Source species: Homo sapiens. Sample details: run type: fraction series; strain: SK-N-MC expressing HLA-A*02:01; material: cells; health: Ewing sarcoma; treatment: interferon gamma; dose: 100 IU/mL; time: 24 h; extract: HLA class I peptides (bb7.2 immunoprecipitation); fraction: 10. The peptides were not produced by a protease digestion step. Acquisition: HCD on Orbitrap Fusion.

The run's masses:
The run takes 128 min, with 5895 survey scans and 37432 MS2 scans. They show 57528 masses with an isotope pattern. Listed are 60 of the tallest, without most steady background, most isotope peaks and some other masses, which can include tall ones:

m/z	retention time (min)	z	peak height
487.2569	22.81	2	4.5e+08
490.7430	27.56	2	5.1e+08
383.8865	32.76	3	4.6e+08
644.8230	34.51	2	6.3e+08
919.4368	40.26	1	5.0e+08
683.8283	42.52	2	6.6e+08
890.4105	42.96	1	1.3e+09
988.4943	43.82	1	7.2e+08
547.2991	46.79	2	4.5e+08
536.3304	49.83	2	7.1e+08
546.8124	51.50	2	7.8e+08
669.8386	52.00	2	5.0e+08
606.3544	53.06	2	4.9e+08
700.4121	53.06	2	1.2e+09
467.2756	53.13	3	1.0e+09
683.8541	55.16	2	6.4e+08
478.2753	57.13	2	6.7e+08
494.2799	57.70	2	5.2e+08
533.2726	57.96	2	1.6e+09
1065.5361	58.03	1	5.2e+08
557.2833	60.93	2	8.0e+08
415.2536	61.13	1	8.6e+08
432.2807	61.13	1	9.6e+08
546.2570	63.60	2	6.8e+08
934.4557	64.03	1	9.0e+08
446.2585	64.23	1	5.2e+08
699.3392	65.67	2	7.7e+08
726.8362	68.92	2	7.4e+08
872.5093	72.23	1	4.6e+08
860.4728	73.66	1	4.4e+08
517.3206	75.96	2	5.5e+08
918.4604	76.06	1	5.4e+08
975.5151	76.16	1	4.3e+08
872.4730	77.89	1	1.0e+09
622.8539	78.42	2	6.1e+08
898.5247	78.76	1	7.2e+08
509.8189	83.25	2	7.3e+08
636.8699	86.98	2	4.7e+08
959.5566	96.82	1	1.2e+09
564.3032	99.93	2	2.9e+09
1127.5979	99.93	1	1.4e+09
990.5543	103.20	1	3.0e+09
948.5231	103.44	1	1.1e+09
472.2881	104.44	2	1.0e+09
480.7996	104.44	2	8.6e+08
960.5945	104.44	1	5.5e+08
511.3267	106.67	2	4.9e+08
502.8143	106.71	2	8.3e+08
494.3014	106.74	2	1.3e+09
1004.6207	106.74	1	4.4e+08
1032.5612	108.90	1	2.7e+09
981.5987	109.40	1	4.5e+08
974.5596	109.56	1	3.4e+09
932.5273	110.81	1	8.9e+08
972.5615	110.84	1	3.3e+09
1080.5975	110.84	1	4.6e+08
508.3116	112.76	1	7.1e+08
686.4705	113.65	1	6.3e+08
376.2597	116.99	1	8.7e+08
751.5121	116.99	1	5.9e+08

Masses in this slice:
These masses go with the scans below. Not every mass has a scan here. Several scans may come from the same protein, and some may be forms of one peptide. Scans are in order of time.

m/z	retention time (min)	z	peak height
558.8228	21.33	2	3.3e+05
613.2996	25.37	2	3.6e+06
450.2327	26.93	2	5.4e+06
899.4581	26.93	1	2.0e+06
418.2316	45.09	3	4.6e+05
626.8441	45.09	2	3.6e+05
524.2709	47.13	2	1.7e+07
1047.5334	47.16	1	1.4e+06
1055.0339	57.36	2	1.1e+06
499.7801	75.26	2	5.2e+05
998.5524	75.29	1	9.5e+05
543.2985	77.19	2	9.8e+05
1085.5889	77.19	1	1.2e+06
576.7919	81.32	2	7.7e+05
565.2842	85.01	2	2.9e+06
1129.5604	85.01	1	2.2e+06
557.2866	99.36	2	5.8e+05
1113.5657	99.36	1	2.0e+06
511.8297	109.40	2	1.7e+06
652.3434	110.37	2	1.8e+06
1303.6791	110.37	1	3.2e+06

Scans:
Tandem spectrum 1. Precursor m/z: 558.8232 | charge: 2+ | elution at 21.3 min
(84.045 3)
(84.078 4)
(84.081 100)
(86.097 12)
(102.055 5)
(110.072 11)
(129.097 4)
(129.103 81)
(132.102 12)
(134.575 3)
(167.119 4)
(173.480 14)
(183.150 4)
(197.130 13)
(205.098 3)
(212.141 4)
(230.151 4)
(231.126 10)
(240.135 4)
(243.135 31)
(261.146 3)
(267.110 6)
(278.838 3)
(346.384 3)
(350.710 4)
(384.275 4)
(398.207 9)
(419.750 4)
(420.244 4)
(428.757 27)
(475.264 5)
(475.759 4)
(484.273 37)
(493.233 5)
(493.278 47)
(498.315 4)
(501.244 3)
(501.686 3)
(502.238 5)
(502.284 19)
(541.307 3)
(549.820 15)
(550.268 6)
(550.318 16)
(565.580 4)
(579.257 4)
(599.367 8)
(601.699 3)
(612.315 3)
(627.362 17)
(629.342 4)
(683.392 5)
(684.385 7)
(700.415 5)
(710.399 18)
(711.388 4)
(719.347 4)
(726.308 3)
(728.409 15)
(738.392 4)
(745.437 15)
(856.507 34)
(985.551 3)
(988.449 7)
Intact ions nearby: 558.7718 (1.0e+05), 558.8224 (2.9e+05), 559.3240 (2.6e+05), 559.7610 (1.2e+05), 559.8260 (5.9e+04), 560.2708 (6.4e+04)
Ion assignments:
84.045: immonium E-H2O
84.081: immonium K-NH3
86.097: immonium L/I
102.055: immonium E
132.102: y1
212.141: int(TK-H2O)
230.151: int(TK)
243.135: y2-H2O
261.146: y2
384.275: b3
419.750: b7-H2O^2
420.244: b7-NH3^2
428.757: b7^2
484.273: b8-H2O^2
493.278: b8^2
498.315: b4
501.244: int(RNET)
549.820: precursor-H2O^2
550.318: precursor-NH3^2
599.367: a5
627.362: b5
700.415: a6
710.399: b6-H2O
711.388: b6-NH3
728.409: b6
856.507: b7
985.551: b8
Best match: KVRNETKEL, 99%
Source protein: Growth factor receptor-bound protein 10 (GRB10, Q13322)

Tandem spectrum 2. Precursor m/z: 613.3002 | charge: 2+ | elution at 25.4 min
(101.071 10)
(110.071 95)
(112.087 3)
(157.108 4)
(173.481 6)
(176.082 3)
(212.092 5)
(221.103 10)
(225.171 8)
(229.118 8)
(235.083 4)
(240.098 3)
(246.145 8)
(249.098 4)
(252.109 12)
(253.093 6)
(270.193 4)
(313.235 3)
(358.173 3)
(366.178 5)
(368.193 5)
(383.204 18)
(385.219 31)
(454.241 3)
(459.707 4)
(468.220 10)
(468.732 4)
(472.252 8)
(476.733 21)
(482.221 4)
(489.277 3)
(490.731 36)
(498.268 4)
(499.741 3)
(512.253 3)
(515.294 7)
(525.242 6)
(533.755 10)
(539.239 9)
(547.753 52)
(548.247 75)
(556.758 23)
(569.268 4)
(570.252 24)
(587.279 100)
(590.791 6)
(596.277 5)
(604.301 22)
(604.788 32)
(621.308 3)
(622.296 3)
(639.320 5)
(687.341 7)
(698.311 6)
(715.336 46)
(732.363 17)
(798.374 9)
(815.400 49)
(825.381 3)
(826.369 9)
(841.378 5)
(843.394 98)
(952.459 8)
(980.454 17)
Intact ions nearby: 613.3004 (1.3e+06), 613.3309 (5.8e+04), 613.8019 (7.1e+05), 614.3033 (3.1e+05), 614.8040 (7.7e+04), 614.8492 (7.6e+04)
Ion assignments:
101.071: immonium Q
110.071: immonium H
112.087: immonium R-NH3
229.118: y2-NH3
246.145: y2
252.109: int(HN)
270.193: b2
358.173: b6^2
366.178: y3-NH3
368.193: b3-NH3
383.204: y3
385.219: b3
454.241: b4-H2O
472.252: b4
482.221: b8-NH3^2
490.731: b8^2
539.239: b9-NH3^2
547.753: b9^2
569.268: b5-H2O
570.252: b5-NH3
587.279: b5
604.788: precursor-NH3^2
622.296: y5-NH3
639.320: y5
687.341: a6
698.311: b6-NH3
715.336: b6
815.400: a7
825.381: b7-H2O
826.369: b7-NH3
841.378: y7
843.394: b7
952.459: a8
980.454: b8
Best match: RLDSDQQHNL, 99%
Source protein: Lysine-specific demethylase 9 (RSBN1, Q5VWQ0)

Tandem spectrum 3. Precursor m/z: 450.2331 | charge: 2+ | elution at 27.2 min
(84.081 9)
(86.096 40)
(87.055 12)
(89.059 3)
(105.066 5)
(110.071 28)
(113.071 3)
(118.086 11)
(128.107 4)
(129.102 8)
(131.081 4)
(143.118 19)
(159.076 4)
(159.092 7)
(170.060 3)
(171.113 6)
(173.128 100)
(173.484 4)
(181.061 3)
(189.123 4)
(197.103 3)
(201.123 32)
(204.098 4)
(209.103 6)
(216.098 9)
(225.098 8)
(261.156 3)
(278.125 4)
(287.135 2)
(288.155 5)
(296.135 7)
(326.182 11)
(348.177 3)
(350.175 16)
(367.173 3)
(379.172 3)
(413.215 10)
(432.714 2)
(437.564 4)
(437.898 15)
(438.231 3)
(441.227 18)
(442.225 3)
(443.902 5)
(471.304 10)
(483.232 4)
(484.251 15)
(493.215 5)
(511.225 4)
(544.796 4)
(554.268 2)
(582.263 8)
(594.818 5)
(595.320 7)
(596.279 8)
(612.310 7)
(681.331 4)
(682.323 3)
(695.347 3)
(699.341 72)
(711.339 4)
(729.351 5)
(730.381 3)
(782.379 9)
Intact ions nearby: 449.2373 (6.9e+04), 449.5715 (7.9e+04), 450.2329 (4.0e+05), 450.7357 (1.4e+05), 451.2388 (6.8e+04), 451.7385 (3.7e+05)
Ion assignments:
86.096: immonium L/I
110.071: immonium H
118.086: y1
131.081: int(AS-CO)
159.076: int(AS)
171.113: y2-H2O
173.128: a2
189.123: y2
197.103: int(SH-CO)
201.123: b2
209.103: int(HA)
216.098: int(SQ)
225.098: int(SH)
278.125: int(ASH-H2O)
287.135: int(SQA)
288.155: b3
296.135: int(ASH)
326.182: y3
350.175: y7^2
367.173: int(ASHA)
413.215: y4
441.227: precursor-H2O^2
484.251: y5
612.310: y6
681.331: y7-H2O
699.341: y7
711.339: b7
782.379: b8
Best match: SLSQASHAV, 99%
Source protein: E3 ubiquitin-protein ligase TRIM56 (TRIM56, Q9BRZ2)

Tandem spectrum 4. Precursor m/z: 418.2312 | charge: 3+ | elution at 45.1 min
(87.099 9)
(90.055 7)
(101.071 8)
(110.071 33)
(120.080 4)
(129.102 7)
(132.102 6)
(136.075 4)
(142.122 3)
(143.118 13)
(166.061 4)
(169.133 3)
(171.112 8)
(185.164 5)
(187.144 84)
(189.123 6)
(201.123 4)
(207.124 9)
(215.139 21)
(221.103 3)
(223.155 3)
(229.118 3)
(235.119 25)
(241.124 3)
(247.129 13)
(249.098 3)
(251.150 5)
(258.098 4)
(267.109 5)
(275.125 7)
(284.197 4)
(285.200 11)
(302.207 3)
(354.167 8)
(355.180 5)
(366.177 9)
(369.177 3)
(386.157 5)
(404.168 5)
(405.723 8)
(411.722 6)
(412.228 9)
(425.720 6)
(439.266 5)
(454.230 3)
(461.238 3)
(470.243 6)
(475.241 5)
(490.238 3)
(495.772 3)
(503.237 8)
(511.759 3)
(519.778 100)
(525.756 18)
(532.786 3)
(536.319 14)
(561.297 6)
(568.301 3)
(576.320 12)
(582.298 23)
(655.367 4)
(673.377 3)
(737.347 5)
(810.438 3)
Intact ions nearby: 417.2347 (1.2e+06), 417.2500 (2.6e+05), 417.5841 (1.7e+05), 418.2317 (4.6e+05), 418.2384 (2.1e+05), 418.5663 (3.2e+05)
Ion assignments:
110.071: immonium H
132.102: y1
171.112: y2-H2O
187.144: a2
189.123: y2
201.123: int(VE-CO)
207.124: int(HP-CO)
215.139: b2
223.155: int(HL-CO)
229.118: int(VE)
235.119: int(HP)
247.129: int(HH-CO)
249.098: int(EH-H2O)
251.150: int(HL)
267.109: int(EH)
275.125: int(HH)
284.197: y3-H2O
302.207: y3
366.177: int(VEH)
386.157: int(EHH-H2O)
404.168: int(EHH)
405.723: y7^2
412.228: precursor-H2O^3
439.266: y4
461.238: y8-H2O^2
470.243: y8^2
503.237: int(VEHH)
519.778: y9^2
532.786: b9^2
536.319: y5
561.297: b10^2
576.320: y10^2
673.377: y6
810.438: y7
Best match: TLVEHHPHLGL, 99%
Source protein: Growth factor receptor-bound protein 10 (GRB10, Q13322)

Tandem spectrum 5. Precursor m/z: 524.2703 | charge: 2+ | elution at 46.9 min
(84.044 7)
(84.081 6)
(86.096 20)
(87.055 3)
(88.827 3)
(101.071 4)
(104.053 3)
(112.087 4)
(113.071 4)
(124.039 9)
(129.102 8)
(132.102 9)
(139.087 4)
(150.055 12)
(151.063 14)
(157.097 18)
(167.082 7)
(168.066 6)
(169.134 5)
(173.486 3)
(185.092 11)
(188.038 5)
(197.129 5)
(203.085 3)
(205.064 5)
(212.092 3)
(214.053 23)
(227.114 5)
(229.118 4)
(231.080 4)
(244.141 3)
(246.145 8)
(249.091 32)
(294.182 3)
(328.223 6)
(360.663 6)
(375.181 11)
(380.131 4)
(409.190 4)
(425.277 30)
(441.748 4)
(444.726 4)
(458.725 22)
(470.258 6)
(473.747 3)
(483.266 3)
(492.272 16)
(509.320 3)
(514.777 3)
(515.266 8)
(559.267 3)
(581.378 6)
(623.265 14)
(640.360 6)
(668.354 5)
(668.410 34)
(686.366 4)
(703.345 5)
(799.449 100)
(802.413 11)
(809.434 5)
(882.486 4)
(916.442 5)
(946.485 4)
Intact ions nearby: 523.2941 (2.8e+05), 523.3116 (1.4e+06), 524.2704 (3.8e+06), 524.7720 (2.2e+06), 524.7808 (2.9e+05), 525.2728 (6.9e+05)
Ion assignments:
86.096: immonium L/I
104.053: immonium M
112.087: immonium R-NH3
132.102: y1
169.134: int(PV-CO)
185.092: b2-CH4SO
197.129: int(PV)
231.080: b2-H2O
244.141: int(SR)
249.091: b2
294.182: int(PPV)
328.223: y3
360.663: b6^2
375.181: int(MSR)
380.131: b3
409.190: b7^2
425.277: y4
441.748: y8-CH4SO^2
458.725: b8^2
473.747: y8^2
492.272: precursor-CH4SO^2
515.266: precursor-H2O^2
559.267: b5-CH4SO
581.378: y5
623.265: b5
668.410: y6
799.449: y7
882.486: y8-CH4SO
916.442: b8
946.485: y8
Best match: TM[Oxidation]MSRPPVL, 99%
Source protein: Protein wntless homolog (WLS, Q5T9L3)

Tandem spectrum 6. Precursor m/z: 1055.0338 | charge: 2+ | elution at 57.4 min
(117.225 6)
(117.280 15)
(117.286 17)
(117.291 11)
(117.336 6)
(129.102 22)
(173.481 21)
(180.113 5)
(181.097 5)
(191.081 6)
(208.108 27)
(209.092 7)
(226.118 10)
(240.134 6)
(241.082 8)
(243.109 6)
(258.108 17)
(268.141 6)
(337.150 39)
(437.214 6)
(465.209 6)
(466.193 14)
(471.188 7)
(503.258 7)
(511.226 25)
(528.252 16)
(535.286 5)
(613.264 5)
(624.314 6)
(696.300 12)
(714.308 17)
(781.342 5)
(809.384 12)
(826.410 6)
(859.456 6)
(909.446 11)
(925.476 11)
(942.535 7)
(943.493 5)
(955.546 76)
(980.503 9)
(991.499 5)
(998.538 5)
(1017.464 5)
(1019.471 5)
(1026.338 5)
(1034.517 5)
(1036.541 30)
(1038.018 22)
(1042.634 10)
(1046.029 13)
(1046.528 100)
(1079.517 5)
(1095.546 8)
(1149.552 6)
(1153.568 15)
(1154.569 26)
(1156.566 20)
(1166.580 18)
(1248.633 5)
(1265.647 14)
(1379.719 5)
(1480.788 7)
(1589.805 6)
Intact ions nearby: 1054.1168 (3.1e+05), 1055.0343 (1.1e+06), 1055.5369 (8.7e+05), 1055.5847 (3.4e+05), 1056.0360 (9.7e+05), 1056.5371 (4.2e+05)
Ion assignments: -
Best match: no peptide assigned

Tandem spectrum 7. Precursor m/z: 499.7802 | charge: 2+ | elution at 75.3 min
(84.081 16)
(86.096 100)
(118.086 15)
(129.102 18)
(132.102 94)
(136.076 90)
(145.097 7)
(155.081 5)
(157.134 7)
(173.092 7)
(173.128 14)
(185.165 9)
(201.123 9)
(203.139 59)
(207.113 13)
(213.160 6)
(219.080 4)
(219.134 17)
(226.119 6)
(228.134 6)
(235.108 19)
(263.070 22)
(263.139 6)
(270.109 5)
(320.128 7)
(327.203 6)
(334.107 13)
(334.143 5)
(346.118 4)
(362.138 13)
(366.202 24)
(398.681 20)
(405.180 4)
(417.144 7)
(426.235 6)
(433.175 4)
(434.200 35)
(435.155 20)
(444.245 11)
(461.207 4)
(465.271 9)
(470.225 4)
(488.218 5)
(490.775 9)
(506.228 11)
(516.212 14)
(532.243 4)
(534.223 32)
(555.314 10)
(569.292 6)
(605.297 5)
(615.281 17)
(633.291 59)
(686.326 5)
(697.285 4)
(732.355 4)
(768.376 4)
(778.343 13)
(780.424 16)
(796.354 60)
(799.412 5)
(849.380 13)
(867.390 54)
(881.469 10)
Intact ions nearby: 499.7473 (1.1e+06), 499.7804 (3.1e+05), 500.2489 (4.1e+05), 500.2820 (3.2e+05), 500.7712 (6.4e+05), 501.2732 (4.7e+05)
Ion assignments:
86.096: immonium L/I
118.086: y1
185.165: a2
201.123: y2-H2O
213.160: b2
219.134: y2
226.119: int(PGA)
270.109: int(DPG)
327.203: b3
426.235: y5-H2O
444.245: y5
490.775: precursor-H2O^2
555.314: b5
780.424: b8
881.469: b9
Best match: VLNLDPGATV, 99%
Source protein: Translocation protein SEC63 homolog (SEC63, Q9UGP8)
Probably co-isolated: TAM[Oxidation]DVVYAL (2+), giving y1 132.102, b2 173.092, y2 203.139, b3 320.128, y3 366.202, b4 435.155, y4 465.271, b5 534.223, b6 633.291, b7 796.354, b8 867.390

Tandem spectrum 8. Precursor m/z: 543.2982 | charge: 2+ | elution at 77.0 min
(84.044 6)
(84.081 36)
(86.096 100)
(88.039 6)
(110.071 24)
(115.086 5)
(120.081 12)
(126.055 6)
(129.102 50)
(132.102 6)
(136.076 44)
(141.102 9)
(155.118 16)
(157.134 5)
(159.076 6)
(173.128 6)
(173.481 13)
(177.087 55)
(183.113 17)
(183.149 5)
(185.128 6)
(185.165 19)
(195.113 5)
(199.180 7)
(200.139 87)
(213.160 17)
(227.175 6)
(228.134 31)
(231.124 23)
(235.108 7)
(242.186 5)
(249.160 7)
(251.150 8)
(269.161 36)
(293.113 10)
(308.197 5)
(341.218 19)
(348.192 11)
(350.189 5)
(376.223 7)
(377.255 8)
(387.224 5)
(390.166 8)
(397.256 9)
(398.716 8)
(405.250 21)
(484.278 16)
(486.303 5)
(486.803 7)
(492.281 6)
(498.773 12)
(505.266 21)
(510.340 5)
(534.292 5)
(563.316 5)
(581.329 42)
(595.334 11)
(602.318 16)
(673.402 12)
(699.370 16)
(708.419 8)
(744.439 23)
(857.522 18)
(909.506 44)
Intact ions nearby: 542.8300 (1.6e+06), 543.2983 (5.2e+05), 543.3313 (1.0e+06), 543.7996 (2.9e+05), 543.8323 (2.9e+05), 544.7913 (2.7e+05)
Ion assignments:
84.044: immonium E-H2O
86.096: immonium L/I
136.076: immonium Y
159.076: y2-H2O
177.087: y2
185.165: a2
213.160: b2
308.197: int(PPL)
376.223: b3
387.224: y4
390.166: int(YEP)
405.250: int(PPPL)
484.278: y5
492.281: int(PPPLS)
505.266: b4
534.292: precursor-H2O^2
563.316: y6-H2O
581.329: y6
602.318: b5
699.370: b6
909.506: b8
Best match: VLYEPPPLSA, 99%
Source protein: DNA repair and recombination protein RAD54-like (RAD54L, Q92698)
Probably co-isolated: NLLAYLKHL (2+), giving y1 132.102, b2 228.134, y2 269.161, b3 341.218, y3 397.256, y4 510.340, y5 673.402, y6 744.439, y7 857.522

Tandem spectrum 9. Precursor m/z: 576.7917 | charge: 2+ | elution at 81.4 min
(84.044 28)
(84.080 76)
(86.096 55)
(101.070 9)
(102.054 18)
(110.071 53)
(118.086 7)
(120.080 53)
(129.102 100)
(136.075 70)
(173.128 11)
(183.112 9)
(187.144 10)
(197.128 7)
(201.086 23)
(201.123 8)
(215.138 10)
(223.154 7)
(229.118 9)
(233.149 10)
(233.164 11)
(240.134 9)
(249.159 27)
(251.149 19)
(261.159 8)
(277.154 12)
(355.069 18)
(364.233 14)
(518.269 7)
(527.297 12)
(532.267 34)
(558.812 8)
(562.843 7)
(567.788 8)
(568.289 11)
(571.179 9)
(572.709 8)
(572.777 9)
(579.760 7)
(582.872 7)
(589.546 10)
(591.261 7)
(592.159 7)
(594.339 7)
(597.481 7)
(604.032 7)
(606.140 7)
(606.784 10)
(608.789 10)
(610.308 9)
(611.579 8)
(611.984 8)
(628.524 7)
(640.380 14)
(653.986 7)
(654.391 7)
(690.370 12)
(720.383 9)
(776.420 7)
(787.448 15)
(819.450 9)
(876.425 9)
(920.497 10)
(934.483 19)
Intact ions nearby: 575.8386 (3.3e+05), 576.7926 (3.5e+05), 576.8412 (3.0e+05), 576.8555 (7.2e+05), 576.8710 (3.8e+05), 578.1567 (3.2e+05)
Ion assignments:
84.044: immonium E-H2O
86.096: immonium L/I
102.054: immonium E
110.071: immonium H
120.080: immonium F
136.075: immonium Y
201.086: y2-H2O
249.159: a2
277.154: b2
364.233: int(LLH)
527.297: b4
532.267: b8^2
567.788: precursor-H2O^2
568.289: precursor-H2O^2 isotope
640.380: b5
787.448: b6
876.425: y7
934.483: b7
Best match: YLLHIFM[Oxidation]EA, 99%
Source protein: Guanine nucleotide exchange factor subunit RIC1 (RIC1, Q4ADV7)

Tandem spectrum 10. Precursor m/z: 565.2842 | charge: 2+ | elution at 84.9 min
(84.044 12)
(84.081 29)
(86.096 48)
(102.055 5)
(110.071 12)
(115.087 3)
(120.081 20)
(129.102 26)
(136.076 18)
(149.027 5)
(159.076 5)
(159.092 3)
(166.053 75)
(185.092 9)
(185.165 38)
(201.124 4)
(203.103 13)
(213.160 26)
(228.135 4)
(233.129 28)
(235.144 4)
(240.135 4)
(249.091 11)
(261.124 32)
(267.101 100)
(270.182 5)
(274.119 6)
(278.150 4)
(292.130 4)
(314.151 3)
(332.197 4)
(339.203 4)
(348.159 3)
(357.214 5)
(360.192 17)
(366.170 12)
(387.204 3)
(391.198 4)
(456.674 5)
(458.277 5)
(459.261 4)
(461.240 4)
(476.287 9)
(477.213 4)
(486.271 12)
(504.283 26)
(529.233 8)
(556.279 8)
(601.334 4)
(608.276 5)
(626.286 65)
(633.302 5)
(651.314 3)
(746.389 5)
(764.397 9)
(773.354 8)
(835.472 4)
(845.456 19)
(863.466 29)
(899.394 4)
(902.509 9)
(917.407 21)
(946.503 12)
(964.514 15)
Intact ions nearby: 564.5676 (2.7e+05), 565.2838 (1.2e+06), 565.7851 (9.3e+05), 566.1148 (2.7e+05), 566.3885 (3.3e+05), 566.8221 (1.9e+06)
Ion assignments:
86.096: immonium L/I
102.055: y1-CH4SO
120.081: immonium F
136.076: immonium Y
166.053: y1
185.165: a2
201.124: int(VT)
203.103: y2-CH4SO
213.160: b2
233.129: int(PY-CO)
249.091: y2-H2O
261.124: int(PY)
267.101: y2
270.182: b3
274.119: int(GSF-H2O)
292.130: int(GSF)
339.203: b4-H2O
348.159: y3-H2O
357.214: b4
360.192: int(PYV)
366.170: y3
461.240: int(PYVT)
476.287: a5
486.271: b5-H2O
504.283: b5
529.233: y4
556.279: precursor-H2O^2
601.334: b6
608.276: y5-H2O
626.286: y5
746.389: b7-H2O
764.397: b7
773.354: y6
835.472: a8
845.456: b8-H2O
863.466: b8
899.394: y8-H2O
917.407: y8
946.503: b9-H2O
964.514: b9
Best match: VLGSFPYVTM[Oxidation], 99%
Source protein: Translocation protein SEC63 homolog (SEC63, Q9UGP8)

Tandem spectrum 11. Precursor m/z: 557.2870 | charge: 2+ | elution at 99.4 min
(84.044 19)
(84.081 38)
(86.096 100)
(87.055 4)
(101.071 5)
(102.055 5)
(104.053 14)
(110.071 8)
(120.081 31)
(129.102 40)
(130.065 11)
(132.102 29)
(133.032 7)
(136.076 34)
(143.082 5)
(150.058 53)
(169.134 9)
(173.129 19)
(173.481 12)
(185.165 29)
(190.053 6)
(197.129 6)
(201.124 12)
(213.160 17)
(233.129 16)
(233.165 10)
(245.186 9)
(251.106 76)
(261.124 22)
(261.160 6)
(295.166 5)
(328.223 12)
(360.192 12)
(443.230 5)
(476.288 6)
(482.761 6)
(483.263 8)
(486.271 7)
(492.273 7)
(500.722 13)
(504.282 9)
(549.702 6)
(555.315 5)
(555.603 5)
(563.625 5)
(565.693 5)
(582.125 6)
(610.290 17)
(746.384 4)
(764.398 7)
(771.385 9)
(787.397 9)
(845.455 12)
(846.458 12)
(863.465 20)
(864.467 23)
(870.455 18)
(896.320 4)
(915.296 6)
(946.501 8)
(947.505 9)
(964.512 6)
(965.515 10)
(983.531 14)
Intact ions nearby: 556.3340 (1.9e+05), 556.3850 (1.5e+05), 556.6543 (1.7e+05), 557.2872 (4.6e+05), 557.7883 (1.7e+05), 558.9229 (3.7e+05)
Relative to scan 10, the neutral mass is about 15.99 Da lighter. Shared peaks include scan 10's b2, b5, b7, b8 and b9. Moved by the same mass: scan 10's y1 to 150.058, y2 to 251.106, y5 to 610.290.
Ion assignments:
86.096: immonium L/I
104.053: immonium M
120.081: immonium F
136.076: immonium Y
150.058: y1
173.129: int(VT-CO)
185.165: a2
201.124: int(VT)
213.160: b2
233.129: int(PY-CO)
251.106: y2
261.124: int(PY)
360.192: int(PYV)
476.288: a5
486.271: b5-H2O
504.282: b5
610.290: y5
746.384: b7-H2O
764.398: b7
845.455: b8-H2O
846.458: b8-H2O isotope
863.465: b8
946.501: b9-H2O
947.505: b9-H2O isotope
964.512: b9
Best match: VLGSFPYVTM, 99%
Source protein: Translocation protein SEC63 homolog (SEC63, Q9UGP8)

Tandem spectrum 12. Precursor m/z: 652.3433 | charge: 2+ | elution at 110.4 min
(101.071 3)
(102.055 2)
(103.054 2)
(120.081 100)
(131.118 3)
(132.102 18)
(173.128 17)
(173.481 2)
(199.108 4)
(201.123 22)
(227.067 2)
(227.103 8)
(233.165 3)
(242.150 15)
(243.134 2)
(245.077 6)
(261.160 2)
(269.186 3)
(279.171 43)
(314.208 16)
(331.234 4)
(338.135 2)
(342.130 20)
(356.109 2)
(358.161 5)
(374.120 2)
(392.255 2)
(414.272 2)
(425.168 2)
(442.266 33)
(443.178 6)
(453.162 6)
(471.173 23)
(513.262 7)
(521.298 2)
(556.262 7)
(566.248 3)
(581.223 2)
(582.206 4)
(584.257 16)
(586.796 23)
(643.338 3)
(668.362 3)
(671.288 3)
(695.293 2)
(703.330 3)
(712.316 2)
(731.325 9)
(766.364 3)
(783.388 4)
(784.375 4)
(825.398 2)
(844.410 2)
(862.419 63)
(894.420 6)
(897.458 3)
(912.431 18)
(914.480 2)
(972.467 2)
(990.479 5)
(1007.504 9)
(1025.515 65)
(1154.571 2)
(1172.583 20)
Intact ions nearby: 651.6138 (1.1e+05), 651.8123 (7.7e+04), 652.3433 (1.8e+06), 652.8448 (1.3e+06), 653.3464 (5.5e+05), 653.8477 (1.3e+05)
Ion assignments:
101.071: immonium Q
102.055: immonium E
120.081: immonium F
132.102: y1
173.128: a2
199.108: int(PE-CO)
201.123: b2
227.067: int(ED-H2O)
227.103: int(PE)
242.150: int(LQ)
243.134: int(EL)
245.077: int(ED)
261.160: y2-H2O
279.171: y2
314.208: b3
342.130: int(PED)
356.109: int(EDE-H2O)
358.161: int(DEL)
374.120: int(EDE)
392.255: y3
414.272: a4
442.266: b4
471.173: int(PEDE)
521.298: y4
584.257: int(PEDEL)
643.338: precursor-H2O^2
668.362: b6
731.325: int(PEDELF)
766.364: b7-NH3
783.388: b7
844.410: y7-H2O
862.419: y7
894.420: b8-H2O
912.431: b8
972.467: y8-H2O
990.479: y8
1007.504: b9-H2O
1025.515: b9
1154.571: b10-H2O
1172.583: b10
Best match: SLLQPEDELFL, 99%
Source protein: Protein-lysine N-methyltransferase SMYD4 (SMYD4, Q8IYR2)

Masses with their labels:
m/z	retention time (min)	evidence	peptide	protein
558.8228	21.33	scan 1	KVRNETKEL	GRB10
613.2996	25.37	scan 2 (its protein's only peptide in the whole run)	RLDSDQQHNL	RSBN1 (rests on one peptide)
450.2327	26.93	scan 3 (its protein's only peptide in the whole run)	SLSQASHAV	TRIM56 (rests on one peptide)
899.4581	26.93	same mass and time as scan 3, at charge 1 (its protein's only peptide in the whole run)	SLSQASHAV	TRIM56 (rests on one peptide)
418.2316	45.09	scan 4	TLVEHHPHLGL	GRB10
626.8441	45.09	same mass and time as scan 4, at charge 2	TLVEHHPHLGL	GRB10
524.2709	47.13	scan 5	TM[Oxidation]MSRPPVL	WLS
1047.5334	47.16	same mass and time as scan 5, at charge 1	TM[Oxidation]MSRPPVL	WLS
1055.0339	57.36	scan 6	unlabelled	-
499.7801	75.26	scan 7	VLNLDPGATV	SEC63
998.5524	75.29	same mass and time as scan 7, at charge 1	VLNLDPGATV	SEC63
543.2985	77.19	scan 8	VLYEPPPLSA	RAD54L
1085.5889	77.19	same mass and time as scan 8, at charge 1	VLYEPPPLSA	RAD54L
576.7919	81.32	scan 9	YLLHIFM[Oxidation]EA	RIC1
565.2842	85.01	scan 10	VLGSFPYVTM[Oxidation]	SEC63
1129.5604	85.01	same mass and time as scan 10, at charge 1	VLGSFPYVTM[Oxidation]	SEC63
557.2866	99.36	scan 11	VLGSFPYVTM	SEC63
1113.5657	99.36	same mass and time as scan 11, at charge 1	VLGSFPYVTM	SEC63
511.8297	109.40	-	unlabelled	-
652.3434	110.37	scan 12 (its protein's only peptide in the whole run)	SLLQPEDELFL	SMYD4 (rests on one peptide)
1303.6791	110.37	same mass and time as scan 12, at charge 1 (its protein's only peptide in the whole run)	SLLQPEDELFL	SMYD4 (rests on one peptide)

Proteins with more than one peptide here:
- Scans 1 and 4: 2 peptides of Growth factor receptor-bound protein 10 (GRB10, Q13322). These scans cover residues 210-220 and 368-376 of its 594 residues.
- Scans 7, 10 and 11: 2 peptides of Translocation protein SEC63 homolog (SEC63, Q9UGP8). These scans cover residues 108-117 and 438-447 of its 760 residues.